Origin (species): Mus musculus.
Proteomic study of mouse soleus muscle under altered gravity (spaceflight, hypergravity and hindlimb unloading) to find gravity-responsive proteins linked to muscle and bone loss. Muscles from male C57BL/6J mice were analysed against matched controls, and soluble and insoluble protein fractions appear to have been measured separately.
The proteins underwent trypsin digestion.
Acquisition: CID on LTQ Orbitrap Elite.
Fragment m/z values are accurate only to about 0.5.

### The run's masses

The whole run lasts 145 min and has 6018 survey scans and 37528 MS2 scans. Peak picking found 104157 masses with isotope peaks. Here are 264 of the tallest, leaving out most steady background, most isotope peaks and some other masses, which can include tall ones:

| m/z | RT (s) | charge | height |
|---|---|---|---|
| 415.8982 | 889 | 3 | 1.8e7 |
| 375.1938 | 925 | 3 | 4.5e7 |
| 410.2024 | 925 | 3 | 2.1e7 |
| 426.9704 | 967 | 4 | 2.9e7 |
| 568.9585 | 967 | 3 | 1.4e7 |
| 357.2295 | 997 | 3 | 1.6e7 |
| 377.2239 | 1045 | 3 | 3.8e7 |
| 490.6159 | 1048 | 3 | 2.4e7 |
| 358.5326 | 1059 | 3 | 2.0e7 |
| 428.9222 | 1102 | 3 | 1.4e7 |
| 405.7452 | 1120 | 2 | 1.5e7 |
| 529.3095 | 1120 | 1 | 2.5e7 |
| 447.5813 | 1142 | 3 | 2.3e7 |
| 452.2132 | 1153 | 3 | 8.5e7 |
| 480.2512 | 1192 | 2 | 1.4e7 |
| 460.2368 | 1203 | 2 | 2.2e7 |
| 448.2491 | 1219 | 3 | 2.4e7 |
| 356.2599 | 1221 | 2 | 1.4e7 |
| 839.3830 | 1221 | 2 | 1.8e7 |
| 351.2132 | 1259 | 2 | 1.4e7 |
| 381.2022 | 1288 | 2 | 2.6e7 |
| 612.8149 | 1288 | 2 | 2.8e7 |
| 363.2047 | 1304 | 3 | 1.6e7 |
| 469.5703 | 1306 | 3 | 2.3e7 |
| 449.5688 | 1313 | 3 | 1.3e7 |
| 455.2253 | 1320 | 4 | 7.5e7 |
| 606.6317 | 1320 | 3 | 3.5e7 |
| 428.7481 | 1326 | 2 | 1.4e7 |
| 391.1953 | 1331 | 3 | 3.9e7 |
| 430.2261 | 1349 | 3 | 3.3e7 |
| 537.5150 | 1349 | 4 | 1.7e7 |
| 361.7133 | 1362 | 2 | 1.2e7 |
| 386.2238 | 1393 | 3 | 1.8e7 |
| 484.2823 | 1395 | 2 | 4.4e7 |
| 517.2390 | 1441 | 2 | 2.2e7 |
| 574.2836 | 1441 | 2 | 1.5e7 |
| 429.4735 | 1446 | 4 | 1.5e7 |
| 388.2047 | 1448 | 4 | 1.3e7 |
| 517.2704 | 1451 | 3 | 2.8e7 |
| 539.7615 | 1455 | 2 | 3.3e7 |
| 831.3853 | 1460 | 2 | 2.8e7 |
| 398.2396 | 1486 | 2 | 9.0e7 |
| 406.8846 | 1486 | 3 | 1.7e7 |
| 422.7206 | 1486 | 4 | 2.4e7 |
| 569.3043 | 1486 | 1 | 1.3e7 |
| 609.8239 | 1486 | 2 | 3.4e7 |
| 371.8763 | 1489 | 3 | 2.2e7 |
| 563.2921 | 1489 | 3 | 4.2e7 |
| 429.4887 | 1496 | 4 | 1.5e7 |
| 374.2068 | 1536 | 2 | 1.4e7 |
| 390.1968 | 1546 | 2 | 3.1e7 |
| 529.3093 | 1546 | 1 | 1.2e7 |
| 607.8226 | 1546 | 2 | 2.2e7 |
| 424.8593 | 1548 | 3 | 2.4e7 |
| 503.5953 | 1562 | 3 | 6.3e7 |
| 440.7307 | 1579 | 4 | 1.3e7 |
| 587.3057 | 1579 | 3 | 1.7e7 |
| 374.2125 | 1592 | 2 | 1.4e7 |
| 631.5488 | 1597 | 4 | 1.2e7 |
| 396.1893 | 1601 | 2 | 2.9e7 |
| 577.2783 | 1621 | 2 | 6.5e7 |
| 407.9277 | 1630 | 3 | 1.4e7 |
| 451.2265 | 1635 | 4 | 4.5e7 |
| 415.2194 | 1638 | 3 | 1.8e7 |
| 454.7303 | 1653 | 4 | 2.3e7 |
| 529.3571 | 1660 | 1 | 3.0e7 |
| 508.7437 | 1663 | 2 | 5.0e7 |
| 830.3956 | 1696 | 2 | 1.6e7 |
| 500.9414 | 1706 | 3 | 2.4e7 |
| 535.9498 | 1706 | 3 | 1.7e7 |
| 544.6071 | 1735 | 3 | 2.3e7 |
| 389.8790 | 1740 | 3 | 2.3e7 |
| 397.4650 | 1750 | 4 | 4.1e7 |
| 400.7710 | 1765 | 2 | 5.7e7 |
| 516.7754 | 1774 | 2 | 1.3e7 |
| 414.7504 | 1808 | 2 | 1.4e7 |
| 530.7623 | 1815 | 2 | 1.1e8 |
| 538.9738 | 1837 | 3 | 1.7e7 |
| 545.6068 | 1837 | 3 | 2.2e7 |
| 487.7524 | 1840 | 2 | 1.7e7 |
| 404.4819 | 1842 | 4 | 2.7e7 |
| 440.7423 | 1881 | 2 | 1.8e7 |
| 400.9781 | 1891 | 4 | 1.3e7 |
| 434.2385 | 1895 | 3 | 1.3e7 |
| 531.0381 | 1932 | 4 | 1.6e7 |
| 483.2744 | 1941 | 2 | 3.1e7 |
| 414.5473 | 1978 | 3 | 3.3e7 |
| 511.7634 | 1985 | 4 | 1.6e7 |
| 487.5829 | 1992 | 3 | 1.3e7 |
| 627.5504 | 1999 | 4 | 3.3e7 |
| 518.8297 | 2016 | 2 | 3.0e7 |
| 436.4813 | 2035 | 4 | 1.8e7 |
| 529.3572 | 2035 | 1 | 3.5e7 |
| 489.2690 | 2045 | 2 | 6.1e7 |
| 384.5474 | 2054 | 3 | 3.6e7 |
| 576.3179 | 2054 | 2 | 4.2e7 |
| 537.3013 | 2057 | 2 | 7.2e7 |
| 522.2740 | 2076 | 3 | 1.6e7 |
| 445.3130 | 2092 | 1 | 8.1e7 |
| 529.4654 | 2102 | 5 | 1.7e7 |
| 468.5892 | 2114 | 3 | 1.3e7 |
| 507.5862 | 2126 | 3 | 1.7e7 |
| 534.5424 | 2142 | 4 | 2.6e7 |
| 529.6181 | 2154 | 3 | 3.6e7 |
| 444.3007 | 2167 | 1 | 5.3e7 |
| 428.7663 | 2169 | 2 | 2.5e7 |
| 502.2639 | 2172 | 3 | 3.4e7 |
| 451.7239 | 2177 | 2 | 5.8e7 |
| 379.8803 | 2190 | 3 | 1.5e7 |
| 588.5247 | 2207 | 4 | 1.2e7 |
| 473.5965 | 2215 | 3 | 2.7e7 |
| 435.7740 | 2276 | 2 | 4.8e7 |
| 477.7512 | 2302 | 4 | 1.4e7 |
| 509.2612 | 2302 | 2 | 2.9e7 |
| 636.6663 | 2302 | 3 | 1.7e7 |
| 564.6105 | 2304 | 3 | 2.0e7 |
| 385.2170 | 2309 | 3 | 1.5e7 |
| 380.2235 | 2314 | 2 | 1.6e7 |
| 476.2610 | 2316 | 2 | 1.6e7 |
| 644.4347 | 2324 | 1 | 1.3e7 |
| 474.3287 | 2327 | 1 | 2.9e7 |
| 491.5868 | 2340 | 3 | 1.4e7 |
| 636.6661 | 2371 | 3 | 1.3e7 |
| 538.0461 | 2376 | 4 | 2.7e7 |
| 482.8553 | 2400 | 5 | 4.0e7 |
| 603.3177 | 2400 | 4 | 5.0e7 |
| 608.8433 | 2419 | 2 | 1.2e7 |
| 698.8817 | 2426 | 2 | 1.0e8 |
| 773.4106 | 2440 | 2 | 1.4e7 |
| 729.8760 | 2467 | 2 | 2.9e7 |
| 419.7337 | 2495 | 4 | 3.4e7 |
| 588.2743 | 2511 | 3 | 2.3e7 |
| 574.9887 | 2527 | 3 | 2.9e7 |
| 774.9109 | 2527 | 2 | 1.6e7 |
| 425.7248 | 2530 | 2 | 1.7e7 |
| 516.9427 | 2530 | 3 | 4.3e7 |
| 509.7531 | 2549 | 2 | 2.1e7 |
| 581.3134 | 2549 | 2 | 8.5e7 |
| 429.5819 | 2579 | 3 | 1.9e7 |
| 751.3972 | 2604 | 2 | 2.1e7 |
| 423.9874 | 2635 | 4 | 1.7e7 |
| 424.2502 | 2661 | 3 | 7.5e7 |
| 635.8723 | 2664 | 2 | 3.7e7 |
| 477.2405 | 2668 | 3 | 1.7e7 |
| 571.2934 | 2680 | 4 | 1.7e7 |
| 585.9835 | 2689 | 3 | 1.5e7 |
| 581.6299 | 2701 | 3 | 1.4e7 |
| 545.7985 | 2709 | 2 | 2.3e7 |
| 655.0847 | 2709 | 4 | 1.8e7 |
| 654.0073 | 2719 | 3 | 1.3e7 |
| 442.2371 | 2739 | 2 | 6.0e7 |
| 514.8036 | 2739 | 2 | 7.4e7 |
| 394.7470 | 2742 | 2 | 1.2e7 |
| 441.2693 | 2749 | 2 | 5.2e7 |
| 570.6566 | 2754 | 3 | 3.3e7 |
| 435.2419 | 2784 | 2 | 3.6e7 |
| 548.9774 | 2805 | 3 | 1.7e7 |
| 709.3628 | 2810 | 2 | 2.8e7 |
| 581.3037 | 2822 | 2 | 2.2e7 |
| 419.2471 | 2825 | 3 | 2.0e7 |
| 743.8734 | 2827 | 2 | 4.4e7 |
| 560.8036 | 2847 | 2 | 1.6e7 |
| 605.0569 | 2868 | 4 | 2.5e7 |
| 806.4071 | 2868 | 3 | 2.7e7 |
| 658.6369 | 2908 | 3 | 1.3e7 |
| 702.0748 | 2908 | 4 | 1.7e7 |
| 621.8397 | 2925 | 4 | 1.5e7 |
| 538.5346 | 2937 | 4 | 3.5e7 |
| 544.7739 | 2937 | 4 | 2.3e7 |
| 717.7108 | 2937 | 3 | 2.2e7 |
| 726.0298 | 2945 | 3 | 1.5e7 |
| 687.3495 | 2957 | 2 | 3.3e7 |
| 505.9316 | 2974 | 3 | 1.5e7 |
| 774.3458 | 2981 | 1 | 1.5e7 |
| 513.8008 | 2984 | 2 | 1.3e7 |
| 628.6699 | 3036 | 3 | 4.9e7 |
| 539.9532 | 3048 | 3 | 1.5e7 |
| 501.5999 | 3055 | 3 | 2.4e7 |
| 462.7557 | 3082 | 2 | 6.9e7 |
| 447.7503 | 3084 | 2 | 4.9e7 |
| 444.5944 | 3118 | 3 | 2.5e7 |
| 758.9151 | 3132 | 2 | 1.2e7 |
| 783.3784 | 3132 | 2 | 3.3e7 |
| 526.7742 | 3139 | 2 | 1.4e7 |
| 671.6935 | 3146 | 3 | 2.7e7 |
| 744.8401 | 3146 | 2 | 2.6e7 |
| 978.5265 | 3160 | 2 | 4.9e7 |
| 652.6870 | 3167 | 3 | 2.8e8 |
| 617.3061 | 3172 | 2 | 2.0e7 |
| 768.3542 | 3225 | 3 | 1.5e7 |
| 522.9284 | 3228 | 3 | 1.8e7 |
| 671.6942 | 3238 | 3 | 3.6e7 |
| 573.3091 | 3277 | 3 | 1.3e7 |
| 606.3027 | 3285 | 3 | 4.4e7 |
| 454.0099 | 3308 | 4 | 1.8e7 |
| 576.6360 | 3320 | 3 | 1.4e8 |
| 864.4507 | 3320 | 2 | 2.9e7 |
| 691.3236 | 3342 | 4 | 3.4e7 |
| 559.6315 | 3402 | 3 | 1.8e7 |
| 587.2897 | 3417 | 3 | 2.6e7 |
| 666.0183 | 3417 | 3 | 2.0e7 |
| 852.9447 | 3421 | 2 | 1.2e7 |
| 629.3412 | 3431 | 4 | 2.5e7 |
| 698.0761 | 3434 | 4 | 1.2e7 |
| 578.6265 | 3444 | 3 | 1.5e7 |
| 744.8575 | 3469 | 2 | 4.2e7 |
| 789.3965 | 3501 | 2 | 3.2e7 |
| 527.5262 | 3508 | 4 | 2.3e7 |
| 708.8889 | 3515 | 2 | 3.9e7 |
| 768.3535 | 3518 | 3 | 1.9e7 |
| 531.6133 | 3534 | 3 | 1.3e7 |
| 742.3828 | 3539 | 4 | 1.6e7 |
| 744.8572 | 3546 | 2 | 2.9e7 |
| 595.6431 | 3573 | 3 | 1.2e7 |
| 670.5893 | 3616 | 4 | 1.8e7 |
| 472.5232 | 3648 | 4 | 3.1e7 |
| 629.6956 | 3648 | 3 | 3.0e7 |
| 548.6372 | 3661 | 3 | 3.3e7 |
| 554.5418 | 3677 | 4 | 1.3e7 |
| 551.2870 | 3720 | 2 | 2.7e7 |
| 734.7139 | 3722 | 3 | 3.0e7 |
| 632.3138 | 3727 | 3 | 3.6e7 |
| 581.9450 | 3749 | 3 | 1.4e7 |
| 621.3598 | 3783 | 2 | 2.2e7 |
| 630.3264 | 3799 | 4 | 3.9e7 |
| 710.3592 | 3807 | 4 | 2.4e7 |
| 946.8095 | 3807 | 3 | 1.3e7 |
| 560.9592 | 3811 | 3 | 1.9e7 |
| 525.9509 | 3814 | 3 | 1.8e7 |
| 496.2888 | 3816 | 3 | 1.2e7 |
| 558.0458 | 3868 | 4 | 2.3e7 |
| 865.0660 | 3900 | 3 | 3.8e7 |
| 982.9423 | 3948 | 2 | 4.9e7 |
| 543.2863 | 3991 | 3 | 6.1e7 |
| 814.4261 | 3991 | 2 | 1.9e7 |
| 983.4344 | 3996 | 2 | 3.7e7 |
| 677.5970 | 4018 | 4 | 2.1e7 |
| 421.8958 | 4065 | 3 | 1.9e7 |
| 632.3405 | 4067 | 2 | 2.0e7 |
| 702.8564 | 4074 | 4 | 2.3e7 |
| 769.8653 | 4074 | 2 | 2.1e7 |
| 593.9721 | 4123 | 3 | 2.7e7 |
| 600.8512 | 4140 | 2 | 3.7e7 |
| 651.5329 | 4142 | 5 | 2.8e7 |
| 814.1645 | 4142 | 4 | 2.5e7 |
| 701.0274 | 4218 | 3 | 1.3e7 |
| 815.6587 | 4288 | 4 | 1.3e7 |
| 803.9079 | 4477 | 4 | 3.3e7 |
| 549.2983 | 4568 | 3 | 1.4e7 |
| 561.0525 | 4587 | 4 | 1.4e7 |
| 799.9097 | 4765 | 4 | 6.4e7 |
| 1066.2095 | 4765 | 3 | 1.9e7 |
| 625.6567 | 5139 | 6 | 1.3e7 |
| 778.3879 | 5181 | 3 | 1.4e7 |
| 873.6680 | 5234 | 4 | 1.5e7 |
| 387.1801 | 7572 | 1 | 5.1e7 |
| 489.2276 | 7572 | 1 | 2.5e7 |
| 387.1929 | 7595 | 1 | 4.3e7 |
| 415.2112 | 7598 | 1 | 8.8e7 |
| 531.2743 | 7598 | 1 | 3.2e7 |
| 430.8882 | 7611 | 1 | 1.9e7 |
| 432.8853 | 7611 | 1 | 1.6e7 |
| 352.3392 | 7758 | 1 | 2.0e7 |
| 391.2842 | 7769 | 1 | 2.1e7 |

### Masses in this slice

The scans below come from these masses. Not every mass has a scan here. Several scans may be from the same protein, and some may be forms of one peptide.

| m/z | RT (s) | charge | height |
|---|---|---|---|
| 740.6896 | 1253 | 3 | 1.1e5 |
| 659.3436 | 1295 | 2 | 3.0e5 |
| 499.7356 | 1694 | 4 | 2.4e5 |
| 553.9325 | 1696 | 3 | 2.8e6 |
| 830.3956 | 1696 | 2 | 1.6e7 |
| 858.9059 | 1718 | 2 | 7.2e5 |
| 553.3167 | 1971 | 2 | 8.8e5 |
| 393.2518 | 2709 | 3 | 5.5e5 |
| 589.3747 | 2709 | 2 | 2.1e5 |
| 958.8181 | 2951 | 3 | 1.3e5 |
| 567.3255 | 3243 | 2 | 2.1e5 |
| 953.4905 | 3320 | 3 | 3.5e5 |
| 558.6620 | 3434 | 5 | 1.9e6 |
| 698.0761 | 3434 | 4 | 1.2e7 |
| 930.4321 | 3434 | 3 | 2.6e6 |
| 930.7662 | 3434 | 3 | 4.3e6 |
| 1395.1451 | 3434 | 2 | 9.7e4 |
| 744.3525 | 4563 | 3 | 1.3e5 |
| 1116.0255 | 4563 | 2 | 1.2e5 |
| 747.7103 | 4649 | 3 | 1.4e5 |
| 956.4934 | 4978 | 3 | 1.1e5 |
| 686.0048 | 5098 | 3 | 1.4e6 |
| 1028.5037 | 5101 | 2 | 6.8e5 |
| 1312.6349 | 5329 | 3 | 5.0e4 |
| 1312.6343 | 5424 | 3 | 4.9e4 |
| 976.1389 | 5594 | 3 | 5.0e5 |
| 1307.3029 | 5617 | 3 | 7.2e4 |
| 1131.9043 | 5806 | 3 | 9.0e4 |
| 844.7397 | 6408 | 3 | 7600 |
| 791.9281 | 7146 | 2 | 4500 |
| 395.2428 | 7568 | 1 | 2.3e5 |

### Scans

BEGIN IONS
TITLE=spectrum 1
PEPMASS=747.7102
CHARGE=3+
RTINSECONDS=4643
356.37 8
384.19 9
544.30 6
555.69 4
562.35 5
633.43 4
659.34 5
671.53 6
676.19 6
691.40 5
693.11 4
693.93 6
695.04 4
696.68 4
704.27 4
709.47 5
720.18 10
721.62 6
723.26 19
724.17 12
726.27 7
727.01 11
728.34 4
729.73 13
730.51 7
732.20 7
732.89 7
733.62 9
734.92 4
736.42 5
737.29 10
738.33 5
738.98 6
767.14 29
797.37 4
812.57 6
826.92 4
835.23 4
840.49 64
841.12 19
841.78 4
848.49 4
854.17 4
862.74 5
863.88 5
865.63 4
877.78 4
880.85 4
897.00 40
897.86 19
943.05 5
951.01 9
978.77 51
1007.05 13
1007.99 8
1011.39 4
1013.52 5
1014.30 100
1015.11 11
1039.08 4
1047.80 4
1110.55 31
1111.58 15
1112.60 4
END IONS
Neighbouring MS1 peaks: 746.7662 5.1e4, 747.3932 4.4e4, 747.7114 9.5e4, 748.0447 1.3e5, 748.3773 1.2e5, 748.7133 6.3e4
Ion assignments: y8+ at 704.27, y15++ at 659.34, y17++ +GA at 723.26, y18++ +S at 767.14, y19++ +F at 840.49, y20++ +L at 897.00, y21++ +Y at 978.77, y22++ +A at 1014.30, b5+ at 562.35, b6+ +F at 709.47, b6-H2O+ at 691.40
Interpretation: TLAYLFSGAAAAAEAESGGGGGK[Carbamidomethyl]K
Certainty: 30%
Runners-up: none of these 70%
Source protein: Myosin-1 (Myh1, Q5SX40), if the peptide is right

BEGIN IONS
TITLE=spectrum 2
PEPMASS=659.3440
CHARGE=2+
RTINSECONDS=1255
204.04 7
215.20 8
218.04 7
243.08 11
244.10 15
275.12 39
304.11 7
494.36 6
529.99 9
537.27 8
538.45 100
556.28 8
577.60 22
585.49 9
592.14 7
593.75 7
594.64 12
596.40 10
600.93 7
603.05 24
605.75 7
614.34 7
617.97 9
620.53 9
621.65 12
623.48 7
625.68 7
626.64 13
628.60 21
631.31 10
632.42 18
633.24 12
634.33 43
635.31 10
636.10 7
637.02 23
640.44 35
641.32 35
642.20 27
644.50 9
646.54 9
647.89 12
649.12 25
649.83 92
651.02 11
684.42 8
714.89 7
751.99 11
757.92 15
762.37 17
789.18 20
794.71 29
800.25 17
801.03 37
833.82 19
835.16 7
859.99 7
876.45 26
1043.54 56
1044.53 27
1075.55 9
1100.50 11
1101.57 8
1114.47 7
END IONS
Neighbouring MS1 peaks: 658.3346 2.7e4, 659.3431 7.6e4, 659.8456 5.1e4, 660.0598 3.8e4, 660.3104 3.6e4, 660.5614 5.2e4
Ion assignments: no assignments
Interpretation: no confident match

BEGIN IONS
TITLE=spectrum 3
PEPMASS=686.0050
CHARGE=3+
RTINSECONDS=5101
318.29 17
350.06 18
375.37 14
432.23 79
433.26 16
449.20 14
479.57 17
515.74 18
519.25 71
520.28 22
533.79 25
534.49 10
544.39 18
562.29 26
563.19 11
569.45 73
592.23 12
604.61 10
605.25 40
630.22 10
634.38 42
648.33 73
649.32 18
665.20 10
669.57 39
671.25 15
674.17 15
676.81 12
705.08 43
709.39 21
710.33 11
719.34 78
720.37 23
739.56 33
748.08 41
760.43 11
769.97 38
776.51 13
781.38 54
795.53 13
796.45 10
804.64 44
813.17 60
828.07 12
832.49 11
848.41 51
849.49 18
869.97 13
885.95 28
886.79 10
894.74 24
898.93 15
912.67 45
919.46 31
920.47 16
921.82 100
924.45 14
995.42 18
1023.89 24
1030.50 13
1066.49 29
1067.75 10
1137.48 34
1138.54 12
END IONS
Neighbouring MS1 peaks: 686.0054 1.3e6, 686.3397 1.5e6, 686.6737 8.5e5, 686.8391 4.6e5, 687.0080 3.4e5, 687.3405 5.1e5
Ion assignments: y4+ at 318.29, y6+ +GG at 432.23, y7+ +S at 519.25, y8+ +E at 648.33, y9+ +A at 719.34, y10+ +E at 848.41, y11+ +A at 919.46, y17++ at 674.17, y18++ +F at 748.08, y19++ +L at 804.64, y20++ +Y at 885.95, y21++ +A at 921.82, b4+ at 449.20, b5+ +L at 562.29, b6+ +F at 709.39, b9+ +SGA at 924.45, b11+ +AA at 1066.49, b11++ at 533.79, b12+ +A at 1137.48, b12++ at 569.45, b13++ +A at 605.25, b14++ +E at 669.57, b15++ +A at 705.08, b17++ +ES at 813.17, b19++ +GG at 869.97, b16-H2O++ at 760.43, b18-H2O++ at 832.49, y6+ 13C at 433.26, y7+ 13C at 520.28, b5+ 13C at 563.19, y8+ 13C at 649.32, b6+ 13C at 710.33, y9+ 13C at 720.37, y10+ 13C at 849.49, y11+ 13C at 920.47, b12+ 13C at 1138.54
Interpretation: TLAYLFSGAAAAAEAESGGGGGK
Certainty: 99%
Source protein: Myosin-1 (Myh1, Q5SX40)

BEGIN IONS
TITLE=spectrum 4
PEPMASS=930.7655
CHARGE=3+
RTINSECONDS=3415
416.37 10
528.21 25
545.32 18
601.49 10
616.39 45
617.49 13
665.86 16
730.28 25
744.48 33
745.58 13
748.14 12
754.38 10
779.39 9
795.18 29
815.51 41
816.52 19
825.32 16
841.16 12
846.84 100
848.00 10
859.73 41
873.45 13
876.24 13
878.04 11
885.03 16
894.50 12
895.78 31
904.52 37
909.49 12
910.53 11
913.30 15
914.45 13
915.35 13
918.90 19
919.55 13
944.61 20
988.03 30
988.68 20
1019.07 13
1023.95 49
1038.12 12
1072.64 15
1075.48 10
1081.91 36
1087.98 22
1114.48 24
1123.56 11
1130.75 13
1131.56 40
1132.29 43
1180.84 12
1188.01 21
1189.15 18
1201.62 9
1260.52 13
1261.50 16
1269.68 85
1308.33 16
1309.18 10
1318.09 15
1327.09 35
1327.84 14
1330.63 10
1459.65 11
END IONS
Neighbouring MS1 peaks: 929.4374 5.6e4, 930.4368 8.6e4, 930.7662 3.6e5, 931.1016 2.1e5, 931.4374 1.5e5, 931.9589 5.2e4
Ion assignments: y3+ +LQR at 416.37, y4+ +E at 545.32, y5+ +A at 616.39, y6+ +K at 744.48, y7+ +A at 815.51, y8+ +E at 944.61, y9+ +Q at 1072.64, y10+ +E at 1201.62, y10++ at 601.49, y11+ +E at 1330.63, y11++ at 665.86, y12+ +E at 1459.65, y16++ at 1019.07, y17++ +L at 1075.48, y18++ +L at 1132.29, y20++ +C[Carbamidomethyl]D at 1269.68, y20+++ at 846.84, y21++ +D at 1327.09, b4+ at 528.21, b6+ +LL at 754.38, b13++ at 859.73, b15++ +QE at 988.68, b16++ +A at 1023.95, b17++ +K at 1087.98, b19++ +AE at 1188.01, b18-H2O++ at 1114.48, y5+ 13C at 617.49, y6+ 13C at 745.58, y7+ 13C at 816.52
Interpretation: HDC[Carbamidomethyl]DLLREQ[Deamidated]YEEEQEAKAELQR
Certainty: 85%
Runners-up: none of these 15%
Source protein: Myosin-1 (Myh1, Q5SX40) (or a close relative)

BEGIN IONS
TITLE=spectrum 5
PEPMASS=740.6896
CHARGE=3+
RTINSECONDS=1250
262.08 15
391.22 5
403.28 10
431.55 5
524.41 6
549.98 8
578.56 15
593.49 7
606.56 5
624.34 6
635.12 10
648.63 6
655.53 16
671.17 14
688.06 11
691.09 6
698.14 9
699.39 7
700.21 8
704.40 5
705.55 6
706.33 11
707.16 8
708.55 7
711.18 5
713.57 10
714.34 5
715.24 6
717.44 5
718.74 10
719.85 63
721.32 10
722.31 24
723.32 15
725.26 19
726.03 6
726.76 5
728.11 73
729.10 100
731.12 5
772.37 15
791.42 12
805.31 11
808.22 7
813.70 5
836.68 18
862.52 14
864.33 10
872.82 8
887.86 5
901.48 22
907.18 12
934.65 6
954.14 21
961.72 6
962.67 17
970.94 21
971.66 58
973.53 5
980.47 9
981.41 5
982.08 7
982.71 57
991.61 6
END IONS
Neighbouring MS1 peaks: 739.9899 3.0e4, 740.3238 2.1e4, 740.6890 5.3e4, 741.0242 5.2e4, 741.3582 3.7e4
Ion assignments: y2+ +SR at 262.08, y3+ +E at 391.22, y5+ +QK[Carbamidomethyl] at 704.40, y6+ +S at 791.42, y7+ +A at 862.52, y8+ +E at 991.61, y12++ at 721.32, y13++ +T at 772.37, y14++ +E at 836.68, y16++ +YE at 982.71, y16+++ at 655.53, y17+++ +K at 698.14, b3-NH3+ at 403.28, b9-H2O++ at 549.98, b12-H2O++ at 706.33, b16-H2O++ at 970.94
Interpretation: QKYEETHAELEASQK[Carbamidomethyl]ESR
Certainty: 60%
Runners-up: QKYEETH[Carbamidomethyl]AELEASQKESR 5%; QKYEETHAELEASQKE[Carbamidomethyl]SR 5%; none of these 30%
These differ only in where the modification sits.
Source protein: Myosin-1 (Myh1, Q5SX40), if the peptide is right

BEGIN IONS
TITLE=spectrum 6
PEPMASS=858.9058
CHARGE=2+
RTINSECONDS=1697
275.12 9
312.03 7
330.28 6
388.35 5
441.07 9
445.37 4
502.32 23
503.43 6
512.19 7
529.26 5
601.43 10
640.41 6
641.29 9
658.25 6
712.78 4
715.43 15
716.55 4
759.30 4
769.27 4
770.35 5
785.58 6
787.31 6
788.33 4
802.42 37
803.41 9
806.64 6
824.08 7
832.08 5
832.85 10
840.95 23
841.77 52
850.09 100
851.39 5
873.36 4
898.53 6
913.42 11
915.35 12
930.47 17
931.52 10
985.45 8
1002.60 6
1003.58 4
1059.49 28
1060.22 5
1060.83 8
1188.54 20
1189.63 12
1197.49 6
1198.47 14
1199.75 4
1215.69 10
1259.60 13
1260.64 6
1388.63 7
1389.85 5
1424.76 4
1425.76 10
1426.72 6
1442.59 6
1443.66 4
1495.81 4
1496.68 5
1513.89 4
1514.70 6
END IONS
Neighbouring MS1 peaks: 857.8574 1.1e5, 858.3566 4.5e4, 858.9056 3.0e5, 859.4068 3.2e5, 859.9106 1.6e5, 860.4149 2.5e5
Ion assignments: no assignments
Interpretation: none found

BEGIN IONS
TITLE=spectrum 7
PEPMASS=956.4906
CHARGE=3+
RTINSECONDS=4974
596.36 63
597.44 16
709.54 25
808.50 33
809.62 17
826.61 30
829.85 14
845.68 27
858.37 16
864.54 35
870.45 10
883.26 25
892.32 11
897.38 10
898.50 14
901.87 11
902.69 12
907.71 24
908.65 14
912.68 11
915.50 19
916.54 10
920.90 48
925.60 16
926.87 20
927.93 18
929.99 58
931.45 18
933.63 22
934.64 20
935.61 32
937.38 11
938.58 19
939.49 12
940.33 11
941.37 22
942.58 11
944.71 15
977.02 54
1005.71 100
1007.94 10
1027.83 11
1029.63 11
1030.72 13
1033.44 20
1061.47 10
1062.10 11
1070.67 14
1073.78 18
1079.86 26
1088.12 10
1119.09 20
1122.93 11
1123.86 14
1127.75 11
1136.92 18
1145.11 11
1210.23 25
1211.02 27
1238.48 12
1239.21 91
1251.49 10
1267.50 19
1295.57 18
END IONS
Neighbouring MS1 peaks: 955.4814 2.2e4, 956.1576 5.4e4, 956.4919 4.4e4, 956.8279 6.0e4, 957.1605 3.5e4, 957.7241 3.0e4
Ion assignments: no assignments
Interpretation: none found

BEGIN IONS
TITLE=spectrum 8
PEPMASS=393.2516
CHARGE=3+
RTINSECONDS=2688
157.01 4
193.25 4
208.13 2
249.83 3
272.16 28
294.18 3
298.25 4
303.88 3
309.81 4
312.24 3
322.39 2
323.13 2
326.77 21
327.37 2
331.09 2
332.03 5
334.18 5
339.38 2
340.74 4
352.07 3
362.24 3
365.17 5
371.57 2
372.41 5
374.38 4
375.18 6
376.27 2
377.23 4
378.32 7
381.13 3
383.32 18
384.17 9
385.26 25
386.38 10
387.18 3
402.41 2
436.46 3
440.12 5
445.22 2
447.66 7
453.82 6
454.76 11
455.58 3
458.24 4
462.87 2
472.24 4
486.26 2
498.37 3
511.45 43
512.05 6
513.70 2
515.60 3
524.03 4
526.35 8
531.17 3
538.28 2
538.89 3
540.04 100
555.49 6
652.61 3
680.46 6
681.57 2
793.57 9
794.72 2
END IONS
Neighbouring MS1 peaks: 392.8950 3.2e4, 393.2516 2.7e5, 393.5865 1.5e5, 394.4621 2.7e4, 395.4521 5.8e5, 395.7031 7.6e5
Ion assignments: y2+ +PR at 272.16, y4+ +SV at 458.24, y6++ +PP at 326.77, b5+ at 526.35
Interpretation: LKVKGPPSVPR
Certainty: 99%
Source protein: B-cell linker protein (Blnk, Q9QUN3)

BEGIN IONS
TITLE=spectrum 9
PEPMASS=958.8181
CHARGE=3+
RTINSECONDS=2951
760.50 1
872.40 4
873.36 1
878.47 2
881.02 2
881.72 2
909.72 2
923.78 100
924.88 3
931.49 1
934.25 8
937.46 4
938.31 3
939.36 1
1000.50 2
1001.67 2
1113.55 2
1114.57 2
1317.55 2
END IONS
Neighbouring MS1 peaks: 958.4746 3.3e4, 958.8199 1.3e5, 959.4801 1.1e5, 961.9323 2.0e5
Ion assignments: y9+ at 872.40, y10+ +Q at 1000.50, b16++ at 881.02, b17++ +I at 937.46, y9+ 13C at 873.36
Interpretation: AGIPKEEVKEVYM[Oxidation]GNVIQGGEGQAPTR via the M+1 peak
Certainty: 45%
Runners-up: none of these 55%
Source protein: Acetyl-CoA acetyltransferase, mitochondrial (Acat1, Q8QZT1), if the peptide is right

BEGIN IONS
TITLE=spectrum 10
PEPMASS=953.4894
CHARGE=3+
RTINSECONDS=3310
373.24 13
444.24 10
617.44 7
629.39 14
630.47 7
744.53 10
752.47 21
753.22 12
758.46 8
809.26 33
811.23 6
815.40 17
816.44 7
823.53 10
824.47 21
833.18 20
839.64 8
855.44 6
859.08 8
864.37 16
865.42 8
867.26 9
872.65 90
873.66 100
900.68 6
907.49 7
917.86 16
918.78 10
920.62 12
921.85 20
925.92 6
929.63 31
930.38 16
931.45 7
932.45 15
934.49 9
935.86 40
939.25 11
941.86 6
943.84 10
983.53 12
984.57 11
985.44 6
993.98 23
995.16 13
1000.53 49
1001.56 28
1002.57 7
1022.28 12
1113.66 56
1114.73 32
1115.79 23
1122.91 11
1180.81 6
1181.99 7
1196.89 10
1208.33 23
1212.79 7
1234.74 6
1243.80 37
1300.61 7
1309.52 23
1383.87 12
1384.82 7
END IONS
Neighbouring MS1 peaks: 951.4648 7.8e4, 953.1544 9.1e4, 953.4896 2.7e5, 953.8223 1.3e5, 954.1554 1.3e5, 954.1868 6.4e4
Ion assignments: y3+ +PTR at 373.24, y4+ +A at 444.24, y6+ +GQ at 629.39, y7+ +E at 758.46, y8+ +G at 815.40, y9+ +G at 872.65, y10+ +Q at 1000.53, y11+ +I at 1113.66, y12+ +V at 1212.79, y22++ at 1196.89, y24++ +PK at 1309.52, b8+ at 824.47, b11+ +KEV at 1180.81, b16++ at 873.66, b18++ +IQ at 993.98, b23++ at 1208.33, b24++ +A at 1243.80, y9-NH3+ at 855.44, y10-NH3+ at 983.53, b9-H2O+ at 934.49, b24-H2O++ at 1234.74, y6+ 13C at 630.47, y8+ 13C at 816.44, y10+ 13C at 1001.56, y11+ 13C at 1114.73
Interpretation: AGIPKEEVKEVYMGN[Deamidated]VIQGGEGQAPTR
Certainty: 50%
Runners-up: AGIPKEEVKEVYMGNVIQGGEGQAPTR via the M+1 peak 10%; AGIPKEEVKEVYMGNVIQ[Deamidated]GGEGQAPTR 5%; none of these 35%
Source protein: Acetyl-CoA acetyltransferase, mitochondrial (Acat1, Q8QZT1), if the peptide is right

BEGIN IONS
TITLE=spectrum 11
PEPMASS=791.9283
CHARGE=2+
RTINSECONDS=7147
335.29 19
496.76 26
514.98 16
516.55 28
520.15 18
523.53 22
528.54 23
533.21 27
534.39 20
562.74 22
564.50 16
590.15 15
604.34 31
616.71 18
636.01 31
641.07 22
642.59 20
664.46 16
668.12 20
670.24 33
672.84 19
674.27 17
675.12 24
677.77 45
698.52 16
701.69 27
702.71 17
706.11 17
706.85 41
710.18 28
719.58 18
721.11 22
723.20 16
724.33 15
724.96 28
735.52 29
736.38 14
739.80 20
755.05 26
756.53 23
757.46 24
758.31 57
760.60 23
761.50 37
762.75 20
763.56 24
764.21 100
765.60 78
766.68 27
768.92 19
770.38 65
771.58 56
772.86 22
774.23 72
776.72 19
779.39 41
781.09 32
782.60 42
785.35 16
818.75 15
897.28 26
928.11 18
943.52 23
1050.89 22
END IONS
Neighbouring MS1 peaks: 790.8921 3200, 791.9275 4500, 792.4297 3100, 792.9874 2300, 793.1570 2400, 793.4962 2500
Ion assignments: no assignments
Interpretation: no peptide assigned

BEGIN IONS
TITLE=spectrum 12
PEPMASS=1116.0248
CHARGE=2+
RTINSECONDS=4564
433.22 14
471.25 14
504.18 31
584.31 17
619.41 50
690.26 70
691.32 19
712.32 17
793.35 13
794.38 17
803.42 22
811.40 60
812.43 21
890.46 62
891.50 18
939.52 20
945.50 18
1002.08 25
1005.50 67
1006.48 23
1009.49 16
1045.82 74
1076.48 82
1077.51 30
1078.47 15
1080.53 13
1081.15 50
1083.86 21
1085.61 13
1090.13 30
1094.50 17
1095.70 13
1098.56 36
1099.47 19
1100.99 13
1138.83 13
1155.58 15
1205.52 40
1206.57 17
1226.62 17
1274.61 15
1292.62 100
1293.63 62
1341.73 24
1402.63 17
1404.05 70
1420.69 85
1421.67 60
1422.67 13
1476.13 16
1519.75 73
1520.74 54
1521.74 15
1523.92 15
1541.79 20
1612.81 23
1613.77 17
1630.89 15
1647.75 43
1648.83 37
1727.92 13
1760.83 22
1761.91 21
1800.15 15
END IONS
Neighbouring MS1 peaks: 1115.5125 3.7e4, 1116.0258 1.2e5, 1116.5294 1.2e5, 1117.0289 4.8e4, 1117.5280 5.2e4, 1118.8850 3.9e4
Ion assignments: y3+ +EER at 433.22, y4+ +A at 504.18, y5+ +D at 619.41, y6+ +A at 690.26, y7+ +L at 803.42, y8+ +S at 890.46, y9+ +D at 1005.50, y10+ +A at 1076.48, y11+ +E at 1205.52, y12+ +S at 1292.62, y13+ +Q at 1420.69, y14+ +V at 1519.75, y15+ +Q at 1647.75, y16+ +L at 1760.83, b4+ at 471.25, b5+ +L at 584.31, b6+ +Q at 712.32, b7+ +V at 811.40, b8+ +Q at 939.52, b10+ +SE at 1155.58, b11+ +A at 1226.62, b12+ +D at 1341.73, b14+ +SL at 1541.79, b15+ +A at 1612.81, b16+ +D at 1727.92, y12-H2O+ at 1274.61, y13-H2O+ at 1402.63, b7-NH3+ at 794.38, b9-NH3+ at 1009.49, y6+ 13C at 691.32, b7+ 13C at 812.43, y8+ 13C at 891.50, y9+ 13C at 1006.48, y10+ 13C at 1077.51, y11+ 13C at 1206.57, y12+ 13C at 1293.63, y13+ 13C at 1421.67, y14+ 13C at 1520.74, b15+ 13C at 1613.77, y15+ 13C at 1648.83, y16+ 13C at 1761.91
Interpretation: NDLQLQVQSEADSLADAEER
Certainty: 99%
Source protein: Myosin-1 (Myh1, Q5SX40) (or a close relative)

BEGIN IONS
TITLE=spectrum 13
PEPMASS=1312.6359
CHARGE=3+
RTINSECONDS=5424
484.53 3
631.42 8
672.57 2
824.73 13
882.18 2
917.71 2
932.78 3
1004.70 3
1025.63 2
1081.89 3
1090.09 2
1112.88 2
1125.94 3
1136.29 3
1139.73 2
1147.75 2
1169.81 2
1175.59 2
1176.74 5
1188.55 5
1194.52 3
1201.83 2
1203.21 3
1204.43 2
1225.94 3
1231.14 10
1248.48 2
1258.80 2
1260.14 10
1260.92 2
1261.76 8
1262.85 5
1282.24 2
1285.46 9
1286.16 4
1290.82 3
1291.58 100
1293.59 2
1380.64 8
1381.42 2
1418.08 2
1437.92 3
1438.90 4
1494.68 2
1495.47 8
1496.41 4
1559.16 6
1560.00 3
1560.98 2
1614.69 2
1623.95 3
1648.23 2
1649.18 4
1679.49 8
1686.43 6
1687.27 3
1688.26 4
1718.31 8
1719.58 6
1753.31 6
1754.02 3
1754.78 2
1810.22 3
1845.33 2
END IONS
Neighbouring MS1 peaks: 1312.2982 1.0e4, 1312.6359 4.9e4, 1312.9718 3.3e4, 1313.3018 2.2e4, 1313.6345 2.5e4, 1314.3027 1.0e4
Ion assignments: y10+ at 1261.76, y10++ at 631.42, y14++ at 824.73, y18++ at 1025.63, y19++ +Q[Deamidated] at 1090.09, y20++ +V at 1139.73, y22++ +LQ at 1260.14, y24++ +LQ at 1380.64, y26++ +ND at 1495.47, y27++ +K at 1559.16, y28++ +E at 1623.95, y30++ +MQ at 1753.31, y32++ +AL at 1845.33, b10+ at 1176.74, b30++ at 1718.31, y10+ 13C at 1262.85
Interpretation: M[Oxidation]VALMQEKNDLQLQVQ[Deamidated]SEADSLADAEERC[Carbamidomethyl]DQLIK
Certainty: 65%
Runners-up: M[Oxidation]VALMQEKNDLQLQ[Deamidated]VQSEADSLADAEERC[Carbamidomethyl]DQLIK 10%; none of these 25%
These differ only in where the modification sits.
Source protein: Myosin-1 (Myh1, Q5SX40), if the peptide is right

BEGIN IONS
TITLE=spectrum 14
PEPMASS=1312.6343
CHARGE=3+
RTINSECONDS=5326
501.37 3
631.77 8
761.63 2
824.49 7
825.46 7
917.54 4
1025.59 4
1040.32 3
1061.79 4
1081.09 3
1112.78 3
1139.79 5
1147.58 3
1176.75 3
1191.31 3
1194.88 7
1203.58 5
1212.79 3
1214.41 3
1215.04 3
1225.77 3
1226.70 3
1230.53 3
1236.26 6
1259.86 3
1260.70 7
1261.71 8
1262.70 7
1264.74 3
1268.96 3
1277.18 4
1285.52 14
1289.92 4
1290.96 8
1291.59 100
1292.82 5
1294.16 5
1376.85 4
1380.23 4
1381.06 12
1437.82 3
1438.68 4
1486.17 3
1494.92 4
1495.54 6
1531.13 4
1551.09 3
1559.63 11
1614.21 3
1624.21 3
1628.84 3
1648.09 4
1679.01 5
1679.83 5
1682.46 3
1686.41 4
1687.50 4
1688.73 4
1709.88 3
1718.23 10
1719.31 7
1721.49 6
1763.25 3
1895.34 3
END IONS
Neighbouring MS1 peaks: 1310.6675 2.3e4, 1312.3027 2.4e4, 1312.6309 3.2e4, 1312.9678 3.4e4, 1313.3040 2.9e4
Ion assignments: y10++ at 631.77, y11+ +D at 1376.85, y14+ +SLA at 1648.09, y15+ +D at 1763.25, y22++ at 1259.86, y26++ at 1494.92, b10+ at 1176.75, b11+ +L at 1289.92, b13+ +QL at 1531.13, b30++ at 1718.23, b33++ +QLI at 1895.34
Interpretation: MVALM[Oxidation]QEKNDLQLQVQSEADSLADAEERC[Carbamidomethyl]DQLIK via the M+1 peak
Certainty: 50%
Runners-up: MVALM[Oxidation]QEKNDLQLQVQ[Deamidated]SEADSLADAEERC[Carbamidomethyl]DQLIK 20%; MVALM[Oxidation]QEKNDLQLQ[Deamidated]VQSEADSLADAEERC[Carbamidomethyl]DQLIK 5%; none of these 25%
Source protein: Myosin-1 (Myh1, Q5SX40), if the peptide is right

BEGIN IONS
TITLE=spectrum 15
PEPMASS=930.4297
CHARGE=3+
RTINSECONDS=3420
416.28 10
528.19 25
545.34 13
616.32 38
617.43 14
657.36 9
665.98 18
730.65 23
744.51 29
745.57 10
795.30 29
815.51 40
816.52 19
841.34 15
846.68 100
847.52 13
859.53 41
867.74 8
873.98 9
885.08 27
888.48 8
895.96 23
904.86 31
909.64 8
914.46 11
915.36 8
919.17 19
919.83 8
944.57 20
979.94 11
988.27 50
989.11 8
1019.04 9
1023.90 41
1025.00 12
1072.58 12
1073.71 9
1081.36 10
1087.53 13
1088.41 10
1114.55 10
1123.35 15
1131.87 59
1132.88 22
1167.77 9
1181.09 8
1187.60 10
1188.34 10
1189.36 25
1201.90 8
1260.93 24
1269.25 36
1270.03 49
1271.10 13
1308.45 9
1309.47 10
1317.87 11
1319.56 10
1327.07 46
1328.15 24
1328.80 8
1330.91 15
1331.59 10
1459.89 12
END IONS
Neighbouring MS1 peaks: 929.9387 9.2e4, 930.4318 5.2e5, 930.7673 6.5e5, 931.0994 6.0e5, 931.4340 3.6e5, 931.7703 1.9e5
Against scan 4, the neutral mass is about 1.01 Da lighter. Shared peaks include that scan's y6+, y7+, y8+, y9+, y18++, y20++, y20+++ and y21++.
Ion assignments: y3+ +LQR at 416.28, y4+ +E at 545.34, y5+ +A at 616.32, y6+ +K at 744.51, y7+ +A at 815.51, y8+ +E at 944.57, y9+ +Q at 1072.58, y18++ at 1131.87, y19++ +D at 1189.36, y20++ +C[Carbamidomethyl] at 1269.25, y20+++ at 846.68, y21++ +D at 1327.07, y21+++ at 885.08, b4+ at 528.19, b13++ at 859.53, b15++ +QE at 988.27, b16++ +A at 1023.90, b17++ +K at 1087.53, b19++ +AE at 1187.60, b21++ +LQ at 1308.45, y14-NH3++ at 867.74, b14-H2O++ at 914.46, y11++ or b10++ at 665.98, y12++ or b11++ at 730.65, y5+ 13C at 617.43, y6+ 13C at 745.57, y7+ 13C at 816.52, y9+ 13C at 1073.71
Interpretation: HDC[Carbamidomethyl]DLLREQYEEEQEAKAELQR
Certainty: 99%
Source protein: Myosin-1 (Myh1, Q5SX40) (or a close relative)

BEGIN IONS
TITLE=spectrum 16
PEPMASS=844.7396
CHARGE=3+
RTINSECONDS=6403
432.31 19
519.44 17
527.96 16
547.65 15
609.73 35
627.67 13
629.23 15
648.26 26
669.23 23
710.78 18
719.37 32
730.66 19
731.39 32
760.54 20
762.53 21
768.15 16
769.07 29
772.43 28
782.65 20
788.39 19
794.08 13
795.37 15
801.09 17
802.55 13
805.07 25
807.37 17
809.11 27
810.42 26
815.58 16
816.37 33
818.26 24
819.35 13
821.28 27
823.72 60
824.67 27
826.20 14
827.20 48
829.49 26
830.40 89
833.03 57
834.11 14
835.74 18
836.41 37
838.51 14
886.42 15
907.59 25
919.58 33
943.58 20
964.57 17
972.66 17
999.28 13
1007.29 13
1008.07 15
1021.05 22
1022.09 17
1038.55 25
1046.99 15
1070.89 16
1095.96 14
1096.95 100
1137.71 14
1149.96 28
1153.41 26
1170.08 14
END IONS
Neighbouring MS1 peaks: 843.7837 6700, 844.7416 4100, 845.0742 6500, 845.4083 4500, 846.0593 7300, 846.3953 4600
Ion assignments: y6+ at 432.31, y7+ +S at 519.44, y8+ +E at 648.26, y9+ +A at 719.37, y11+ +AE at 919.58, b7+ at 762.53, b9+ +YL at 1038.55, b16++ at 807.37, b18++ or b8-H2O+ at 907.59
Interpretation: [Carbamyl]-SSMKTLAYLFSGAAAAAEAESGGGGGK
Certainty: 35%
Runners-up: none of these 65%
Source protein: Myosin-1 (Myh1, Q5SX40), if the peptide is right

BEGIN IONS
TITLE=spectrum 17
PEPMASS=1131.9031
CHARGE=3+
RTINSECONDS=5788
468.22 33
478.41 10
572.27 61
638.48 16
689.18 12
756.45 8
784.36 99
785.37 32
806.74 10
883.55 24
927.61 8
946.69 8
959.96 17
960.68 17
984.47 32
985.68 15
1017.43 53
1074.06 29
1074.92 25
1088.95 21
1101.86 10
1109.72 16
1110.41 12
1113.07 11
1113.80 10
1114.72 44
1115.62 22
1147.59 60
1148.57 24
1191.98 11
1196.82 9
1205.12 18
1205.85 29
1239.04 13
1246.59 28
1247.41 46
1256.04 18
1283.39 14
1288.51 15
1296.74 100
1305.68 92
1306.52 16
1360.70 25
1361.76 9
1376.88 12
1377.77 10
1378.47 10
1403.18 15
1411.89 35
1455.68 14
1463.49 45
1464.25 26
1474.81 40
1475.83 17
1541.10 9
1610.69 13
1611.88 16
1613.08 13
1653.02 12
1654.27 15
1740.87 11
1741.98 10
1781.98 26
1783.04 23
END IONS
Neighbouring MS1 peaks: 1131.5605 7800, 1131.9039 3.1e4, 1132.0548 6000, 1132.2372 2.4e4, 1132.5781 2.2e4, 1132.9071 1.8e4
Ion assignments: y4+ at 572.27, y6+ +PD at 784.36, y7+ +V at 883.55, y8+ +T at 984.47, y9+ +Y at 1147.59, y10+ +V at 1246.59, y11+ +N at 1360.70, y12+ +N at 1474.81, y13+ +H at 1611.88, y14+ +E at 1740.87, y15++ +L at 927.61, y23++ at 1378.47, y25++ +GL at 1463.49, b4+ at 468.22, b6+ +GL at 638.48, b13+ at 1376.88, b13++ at 689.18, b15+ +YL at 1653.02, b16+ +E at 1781.98, b17++ +H at 959.96, b18++ +N at 1017.43, b19++ +N at 1074.06, b21++ +VY at 1205.12, b22++ +T at 1256.04, b20-H2O++ at 1114.72, y6+ 13C at 785.37, y9+ 13C at 1148.57, y11+ 13C at 1361.76, b13+ 13C at 1377.77, y12+ 13C at 1475.83, y13+ 13C at 1613.08, y14+ 13C at 1741.98, b16+ 13C at 1783.04
Interpretation: RVPDGLPSALEQLYLEHNNVYTVPDSYFR via the M+1 peak
Certainty: 35%
Runners-up: RVPDGLPSALEQ[Deamidated]LYLEHNNVYTVPDSYFR 25%; RVPDGLPSALEQLYLEHN[Deamidated]NVYTVPDSYFR 25%; none of these 15%
Source protein: Fibromodulin (Fmod, P50608), if the peptide is right

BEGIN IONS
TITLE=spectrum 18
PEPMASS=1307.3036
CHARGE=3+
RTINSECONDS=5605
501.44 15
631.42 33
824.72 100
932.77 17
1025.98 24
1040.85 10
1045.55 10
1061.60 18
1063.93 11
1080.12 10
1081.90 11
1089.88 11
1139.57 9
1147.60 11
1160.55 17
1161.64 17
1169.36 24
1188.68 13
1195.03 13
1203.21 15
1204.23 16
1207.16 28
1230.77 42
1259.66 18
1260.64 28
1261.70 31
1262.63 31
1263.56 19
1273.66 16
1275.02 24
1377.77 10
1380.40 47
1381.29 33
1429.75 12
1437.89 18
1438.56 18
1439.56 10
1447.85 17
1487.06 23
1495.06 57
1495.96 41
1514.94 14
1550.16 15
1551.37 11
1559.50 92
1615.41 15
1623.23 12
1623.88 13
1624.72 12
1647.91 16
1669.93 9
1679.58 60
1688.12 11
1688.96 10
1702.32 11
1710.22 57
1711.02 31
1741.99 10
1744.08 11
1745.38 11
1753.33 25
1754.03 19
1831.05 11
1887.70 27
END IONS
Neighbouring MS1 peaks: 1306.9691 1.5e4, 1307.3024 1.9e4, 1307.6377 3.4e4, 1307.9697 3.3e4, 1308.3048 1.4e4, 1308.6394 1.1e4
Ion assignments: y4+ at 501.44, y8+ at 1061.60, y10+ +AE at 1261.70, y10++ at 631.42, y12+ +AD at 1447.85, y14+ +SL at 1647.91, y14++ at 824.72, y19++ at 1089.88, y20++ +V at 1139.57, y24++ at 1380.40, y25++ +D at 1438.56, y27++ +KN at 1559.50, y28++ +E at 1623.88, y29++ +Q at 1688.12, y30++ +M at 1753.33, y30+++ at 1169.36, y31+++ +L at 1207.16, y32+++ +A at 1230.77, b9+ at 1045.55, b10+ +D at 1160.55, b11+ +L at 1273.66, b13+ +QL at 1514.94, b15+ +QV at 1741.99, b30++ at 1710.22, b32++ +QL at 1831.05, b33++ +I at 1887.70, y26++ or b27++ at 1495.06
Interpretation: MVALMQEKNDLQLQVQ[Deamidated]SEADSLADAEERC[Carbamidomethyl]DQLIK
Certainty: 25%
Runners-up: none of these 75%
Source protein: Myosin-1 (Myh1, Q5SX40), if the peptide is right

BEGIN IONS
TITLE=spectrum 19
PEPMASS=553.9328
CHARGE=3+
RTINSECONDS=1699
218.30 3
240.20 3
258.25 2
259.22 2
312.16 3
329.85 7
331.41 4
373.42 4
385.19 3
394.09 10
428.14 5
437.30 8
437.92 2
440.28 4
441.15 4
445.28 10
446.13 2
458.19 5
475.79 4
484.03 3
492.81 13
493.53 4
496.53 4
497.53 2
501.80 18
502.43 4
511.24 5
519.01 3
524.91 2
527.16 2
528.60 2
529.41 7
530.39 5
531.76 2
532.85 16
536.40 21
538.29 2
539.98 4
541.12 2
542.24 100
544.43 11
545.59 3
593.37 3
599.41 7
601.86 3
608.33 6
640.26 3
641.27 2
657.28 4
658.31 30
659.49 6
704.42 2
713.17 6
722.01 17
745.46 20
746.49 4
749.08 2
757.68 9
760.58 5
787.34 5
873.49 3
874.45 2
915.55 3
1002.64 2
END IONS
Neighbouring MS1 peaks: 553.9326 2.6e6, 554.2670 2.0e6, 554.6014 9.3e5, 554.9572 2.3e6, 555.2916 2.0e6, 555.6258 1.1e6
Ion assignments: y2+ +AK at 218.30, y3+ +L at 331.41, y4+ +N at 445.28, y5+ +V at 544.43, y7+ +SN at 745.46, y7++ at 373.42, y8+ +Q at 873.49, y8++ at 437.30, y9+ +E at 1002.64, y11++ +AE at 601.86, b6+ at 658.31, b7+ +E at 787.34, b7++ at 394.09, b11++ at 608.33, b3-NH3+ at 312.16, b4-NH3+ at 441.15, b5-H2O+ at 511.24, b6-H2O+ at 640.26, b9-H2O++ or y9-H2O++ at 492.81, y9++ or b9++ at 501.80, b13++ or y13-H2O++ at 722.01, b14++ or y14-H2O++ at 757.68, y4+ 13C at 446.13, y5+ 13C at 545.59, b6+ 13C at 659.49, y7+ 13C at 746.49, y8+ 13C at 874.45
Interpretation: QAEEAEEQSNVNLAK
Certainty: 99%
Source protein: Myosin-1 (Myh1, Q5SX40) (or a close relative)

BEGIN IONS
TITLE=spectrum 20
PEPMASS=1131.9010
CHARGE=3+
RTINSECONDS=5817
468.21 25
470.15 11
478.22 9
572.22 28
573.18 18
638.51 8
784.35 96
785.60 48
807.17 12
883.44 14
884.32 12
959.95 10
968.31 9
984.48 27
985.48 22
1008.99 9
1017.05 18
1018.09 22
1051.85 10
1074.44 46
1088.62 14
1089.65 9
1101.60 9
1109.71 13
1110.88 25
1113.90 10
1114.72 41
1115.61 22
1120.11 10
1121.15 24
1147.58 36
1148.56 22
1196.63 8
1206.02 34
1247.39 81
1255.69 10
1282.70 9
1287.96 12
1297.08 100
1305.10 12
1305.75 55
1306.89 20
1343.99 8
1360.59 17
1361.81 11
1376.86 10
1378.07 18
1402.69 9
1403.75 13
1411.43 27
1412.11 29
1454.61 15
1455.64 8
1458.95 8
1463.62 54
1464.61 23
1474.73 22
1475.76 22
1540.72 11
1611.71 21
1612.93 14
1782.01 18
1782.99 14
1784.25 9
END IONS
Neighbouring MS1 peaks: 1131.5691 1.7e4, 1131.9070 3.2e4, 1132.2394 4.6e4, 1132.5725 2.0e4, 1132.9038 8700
Ion assignments: y4+ at 572.22, y6+ +PD at 784.35, y7+ +V at 883.44, y8+ +T at 984.48, y9+ +Y at 1147.58, y11+ +NV at 1360.59, y12+ +N at 1474.73, y13+ +H at 1611.71, y16++ +YLE at 1008.99, y23++ at 1378.07, y25++ +GL at 1463.62, b4+ at 468.21, b13+ at 1376.86, b16+ +YLE at 1782.01, b17++ +H at 959.95, b18++ +N at 1017.05, b19++ +N at 1074.44, b22++ +VYT at 1255.69, b23++ +V at 1305.10, b25++ +PD at 1411.43, b20-H2O++ at 1114.72, b25-NH3++ or b25-H2O++ at 1402.69, y8+ 13C at 985.48, y9+ 13C at 1148.56, y12+ 13C at 1475.76, b16+ 13C at 1782.99
Interpretation: RVPDGLPSALEQLYLEHNNVYTVPDSYFR via the M+1 peak
Certainty: 85%
Runners-up: none of these 15%
Source protein: Fibromodulin (Fmod, P50608)

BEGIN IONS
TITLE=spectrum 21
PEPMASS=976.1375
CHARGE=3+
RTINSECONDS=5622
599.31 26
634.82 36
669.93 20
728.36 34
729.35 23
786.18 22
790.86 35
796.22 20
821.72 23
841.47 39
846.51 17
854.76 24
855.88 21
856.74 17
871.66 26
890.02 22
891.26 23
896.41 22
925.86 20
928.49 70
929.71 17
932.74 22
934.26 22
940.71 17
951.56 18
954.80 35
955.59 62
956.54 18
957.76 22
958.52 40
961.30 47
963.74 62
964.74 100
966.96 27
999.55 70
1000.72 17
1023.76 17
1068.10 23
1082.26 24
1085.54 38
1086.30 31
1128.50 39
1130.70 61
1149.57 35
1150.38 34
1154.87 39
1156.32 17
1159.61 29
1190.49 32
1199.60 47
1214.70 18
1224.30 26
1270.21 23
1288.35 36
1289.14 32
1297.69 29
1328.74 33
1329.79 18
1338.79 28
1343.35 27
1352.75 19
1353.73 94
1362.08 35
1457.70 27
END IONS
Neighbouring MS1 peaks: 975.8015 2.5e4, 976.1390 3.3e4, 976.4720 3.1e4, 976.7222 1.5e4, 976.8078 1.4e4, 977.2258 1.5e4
Ion assignments: y5+ at 599.31, y6+ +E at 728.36, y7+ +L at 841.47, y8+ +S at 928.49, y9+ +A at 999.55, y10+ +E at 1128.50, y11+ +A at 1199.60, y12+ +E at 1328.74, y13+ +E at 1457.70, y14++ +L at 786.18, y15++ +A at 821.72, y21++ at 1149.57, b24++ at 1362.08, b12-NH3+ at 1338.79, b24-H2O++ at 1352.75, b9+ or y20++ at 1085.54, y9+ 13C at 1000.72, y12+ 13C at 1329.79
Interpretation: QIEQEKSELQAALEEAEASLEHEEGK via the M+1 peak
Certainty: 30%
Runners-up: Q[Deamidated]IEQEKSELQAALEEAEASLEHEEGK 25%; QIEQ[Deamidated]EKSELQAALEEAEASLEHEEGK 25%; none of these 20%
Source protein: Myosin-1 (Myh1, Q5SX40)

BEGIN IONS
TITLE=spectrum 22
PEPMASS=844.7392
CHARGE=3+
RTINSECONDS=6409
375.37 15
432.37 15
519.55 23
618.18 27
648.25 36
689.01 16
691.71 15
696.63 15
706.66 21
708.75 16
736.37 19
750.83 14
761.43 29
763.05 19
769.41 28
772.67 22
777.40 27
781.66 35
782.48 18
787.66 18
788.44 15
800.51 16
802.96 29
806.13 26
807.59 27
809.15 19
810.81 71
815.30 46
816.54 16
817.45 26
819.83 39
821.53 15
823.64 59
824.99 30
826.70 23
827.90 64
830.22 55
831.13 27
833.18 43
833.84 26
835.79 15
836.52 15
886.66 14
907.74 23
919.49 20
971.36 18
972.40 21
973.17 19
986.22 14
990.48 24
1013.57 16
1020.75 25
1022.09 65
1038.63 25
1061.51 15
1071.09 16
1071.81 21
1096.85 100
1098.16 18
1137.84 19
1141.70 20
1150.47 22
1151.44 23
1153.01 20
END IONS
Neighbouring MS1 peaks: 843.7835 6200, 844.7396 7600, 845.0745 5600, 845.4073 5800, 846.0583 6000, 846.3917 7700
Ion assignments: y5+ at 375.37, y6+ +G at 432.37, y8+ +ES at 648.25, y11+ +AEA at 919.49, y12+ +A at 990.48, y13+ +A at 1061.51, b9+ at 1038.63, b14++ at 736.37, b16++ +AA at 807.59, b18++ +AE at 907.74
Interpretation: [Carbamyl]-SSMKTLAYLFSGAAAAAEAESGGGGGK
Certainty: 35%
Runners-up: none of these 65%
Source protein: Myosin-1 (Myh1, Q5SX40), if the peptide is right

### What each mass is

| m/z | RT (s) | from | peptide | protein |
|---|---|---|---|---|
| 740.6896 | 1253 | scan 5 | QKYEETHAELEASQK[Carbamidomethyl]ESR (uncertain) | Myh1, if the peptide is right |
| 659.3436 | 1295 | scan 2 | unassigned | - |
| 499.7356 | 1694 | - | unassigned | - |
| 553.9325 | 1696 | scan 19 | QAEEAEEQSNVNLAK | Myh1 (or a close relative) |
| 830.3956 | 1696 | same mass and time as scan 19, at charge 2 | QAEEAEEQSNVNLAK | Myh1 (or a close relative) |
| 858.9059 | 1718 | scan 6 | unassigned | - |
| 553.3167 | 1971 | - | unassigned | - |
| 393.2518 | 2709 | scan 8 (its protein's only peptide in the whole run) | LKVKGPPSVPR | Blnk (rests on one peptide) |
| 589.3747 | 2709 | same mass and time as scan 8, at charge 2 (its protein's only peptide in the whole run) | LKVKGPPSVPR | Blnk (rests on one peptide) |
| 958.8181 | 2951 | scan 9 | AGIPKEEVKEVYM[Oxidation]GNVIQGGEGQAPTR via the M+1 peak (only a guess) | Acat1, if the peptide is right |
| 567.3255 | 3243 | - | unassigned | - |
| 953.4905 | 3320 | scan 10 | AGIPKEEVKEVYMGN[Deamidated]VIQGGEGQAPTR (uncertain) | Acat1, if the peptide is right |
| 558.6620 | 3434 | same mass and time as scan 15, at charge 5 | HDC[Carbamidomethyl]DLLREQYEEEQEAKAELQR | Myh1 (or a close relative) |
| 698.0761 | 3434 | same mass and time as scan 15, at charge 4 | HDC[Carbamidomethyl]DLLREQYEEEQEAKAELQR | Myh1 (or a close relative) |
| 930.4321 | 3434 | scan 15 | HDC[Carbamidomethyl]DLLREQYEEEQEAKAELQR | Myh1 (or a close relative) |
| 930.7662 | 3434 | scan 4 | HDC[Carbamidomethyl]DLLREQ[Deamidated]YEEEQEAKAELQR | Myh1 (or a close relative) |
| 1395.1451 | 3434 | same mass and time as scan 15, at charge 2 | HDC[Carbamidomethyl]DLLREQYEEEQEAKAELQR | Myh1 (or a close relative) |
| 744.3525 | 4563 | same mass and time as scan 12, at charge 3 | NDLQLQVQSEADSLADAEER | Myh1 (or a close relative) |
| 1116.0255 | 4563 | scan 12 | NDLQLQVQSEADSLADAEER | Myh1 (or a close relative) |
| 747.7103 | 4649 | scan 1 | TLAYLFSGAAAAAEAESGGGGGK[Carbamidomethyl]K (only a guess) | Myh1, if the peptide is right |
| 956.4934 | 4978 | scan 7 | unassigned | - |
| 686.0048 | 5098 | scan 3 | TLAYLFSGAAAAAEAESGGGGGK | Myh1 |
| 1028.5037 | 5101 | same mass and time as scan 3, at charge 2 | TLAYLFSGAAAAAEAESGGGGGK | Myh1 |
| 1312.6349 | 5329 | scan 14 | MVALM[Oxidation]QEKNDLQLQVQSEADSLADAEERC[Carbamidomethyl]DQLIK via the M+1 peak (uncertain) | Myh1, if the peptide is right |
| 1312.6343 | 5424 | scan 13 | M[Oxidation]VALMQEKNDLQLQVQ[Deamidated]SEADSLADAEERC[Carbamidomethyl]DQLIK (uncertain) | Myh1, if the peptide is right |
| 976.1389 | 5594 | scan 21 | QIEQEKSELQAALEEAEASLEHEEGK via the M+1 peak (modification uncertain) | Myh1 |
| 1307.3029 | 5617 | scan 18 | MVALMQEKNDLQLQVQ[Deamidated]SEADSLADAEERC[Carbamidomethyl]DQLIK (only a guess) | Myh1, if the peptide is right |
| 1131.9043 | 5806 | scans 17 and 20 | RVPDGLPSALEQLYLEHNNVYTVPDSYFR via the M+1 peak | Fmod |
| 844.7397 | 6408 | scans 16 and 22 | [Carbamyl]-SSMKTLAYLFSGAAAAAEAESGGGGGK (only a guess) | Myh1, if the peptide is right |
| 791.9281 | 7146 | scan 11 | unassigned | - |
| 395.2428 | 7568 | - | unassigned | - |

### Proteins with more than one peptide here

- Scans 3, 4, 12, 15, 19 and 21: 5 peptides of Myosin-1 (Myh1, Q5SX40). These scans cover residues 619-641, 892-911, 1345-1366, 1539-1564 and 1888-1902 of its 1942 residues. 3 of the peptides could also come from a close relative. Scans 1, 5, 13, 14, 16, 18 and 22 may belong here too.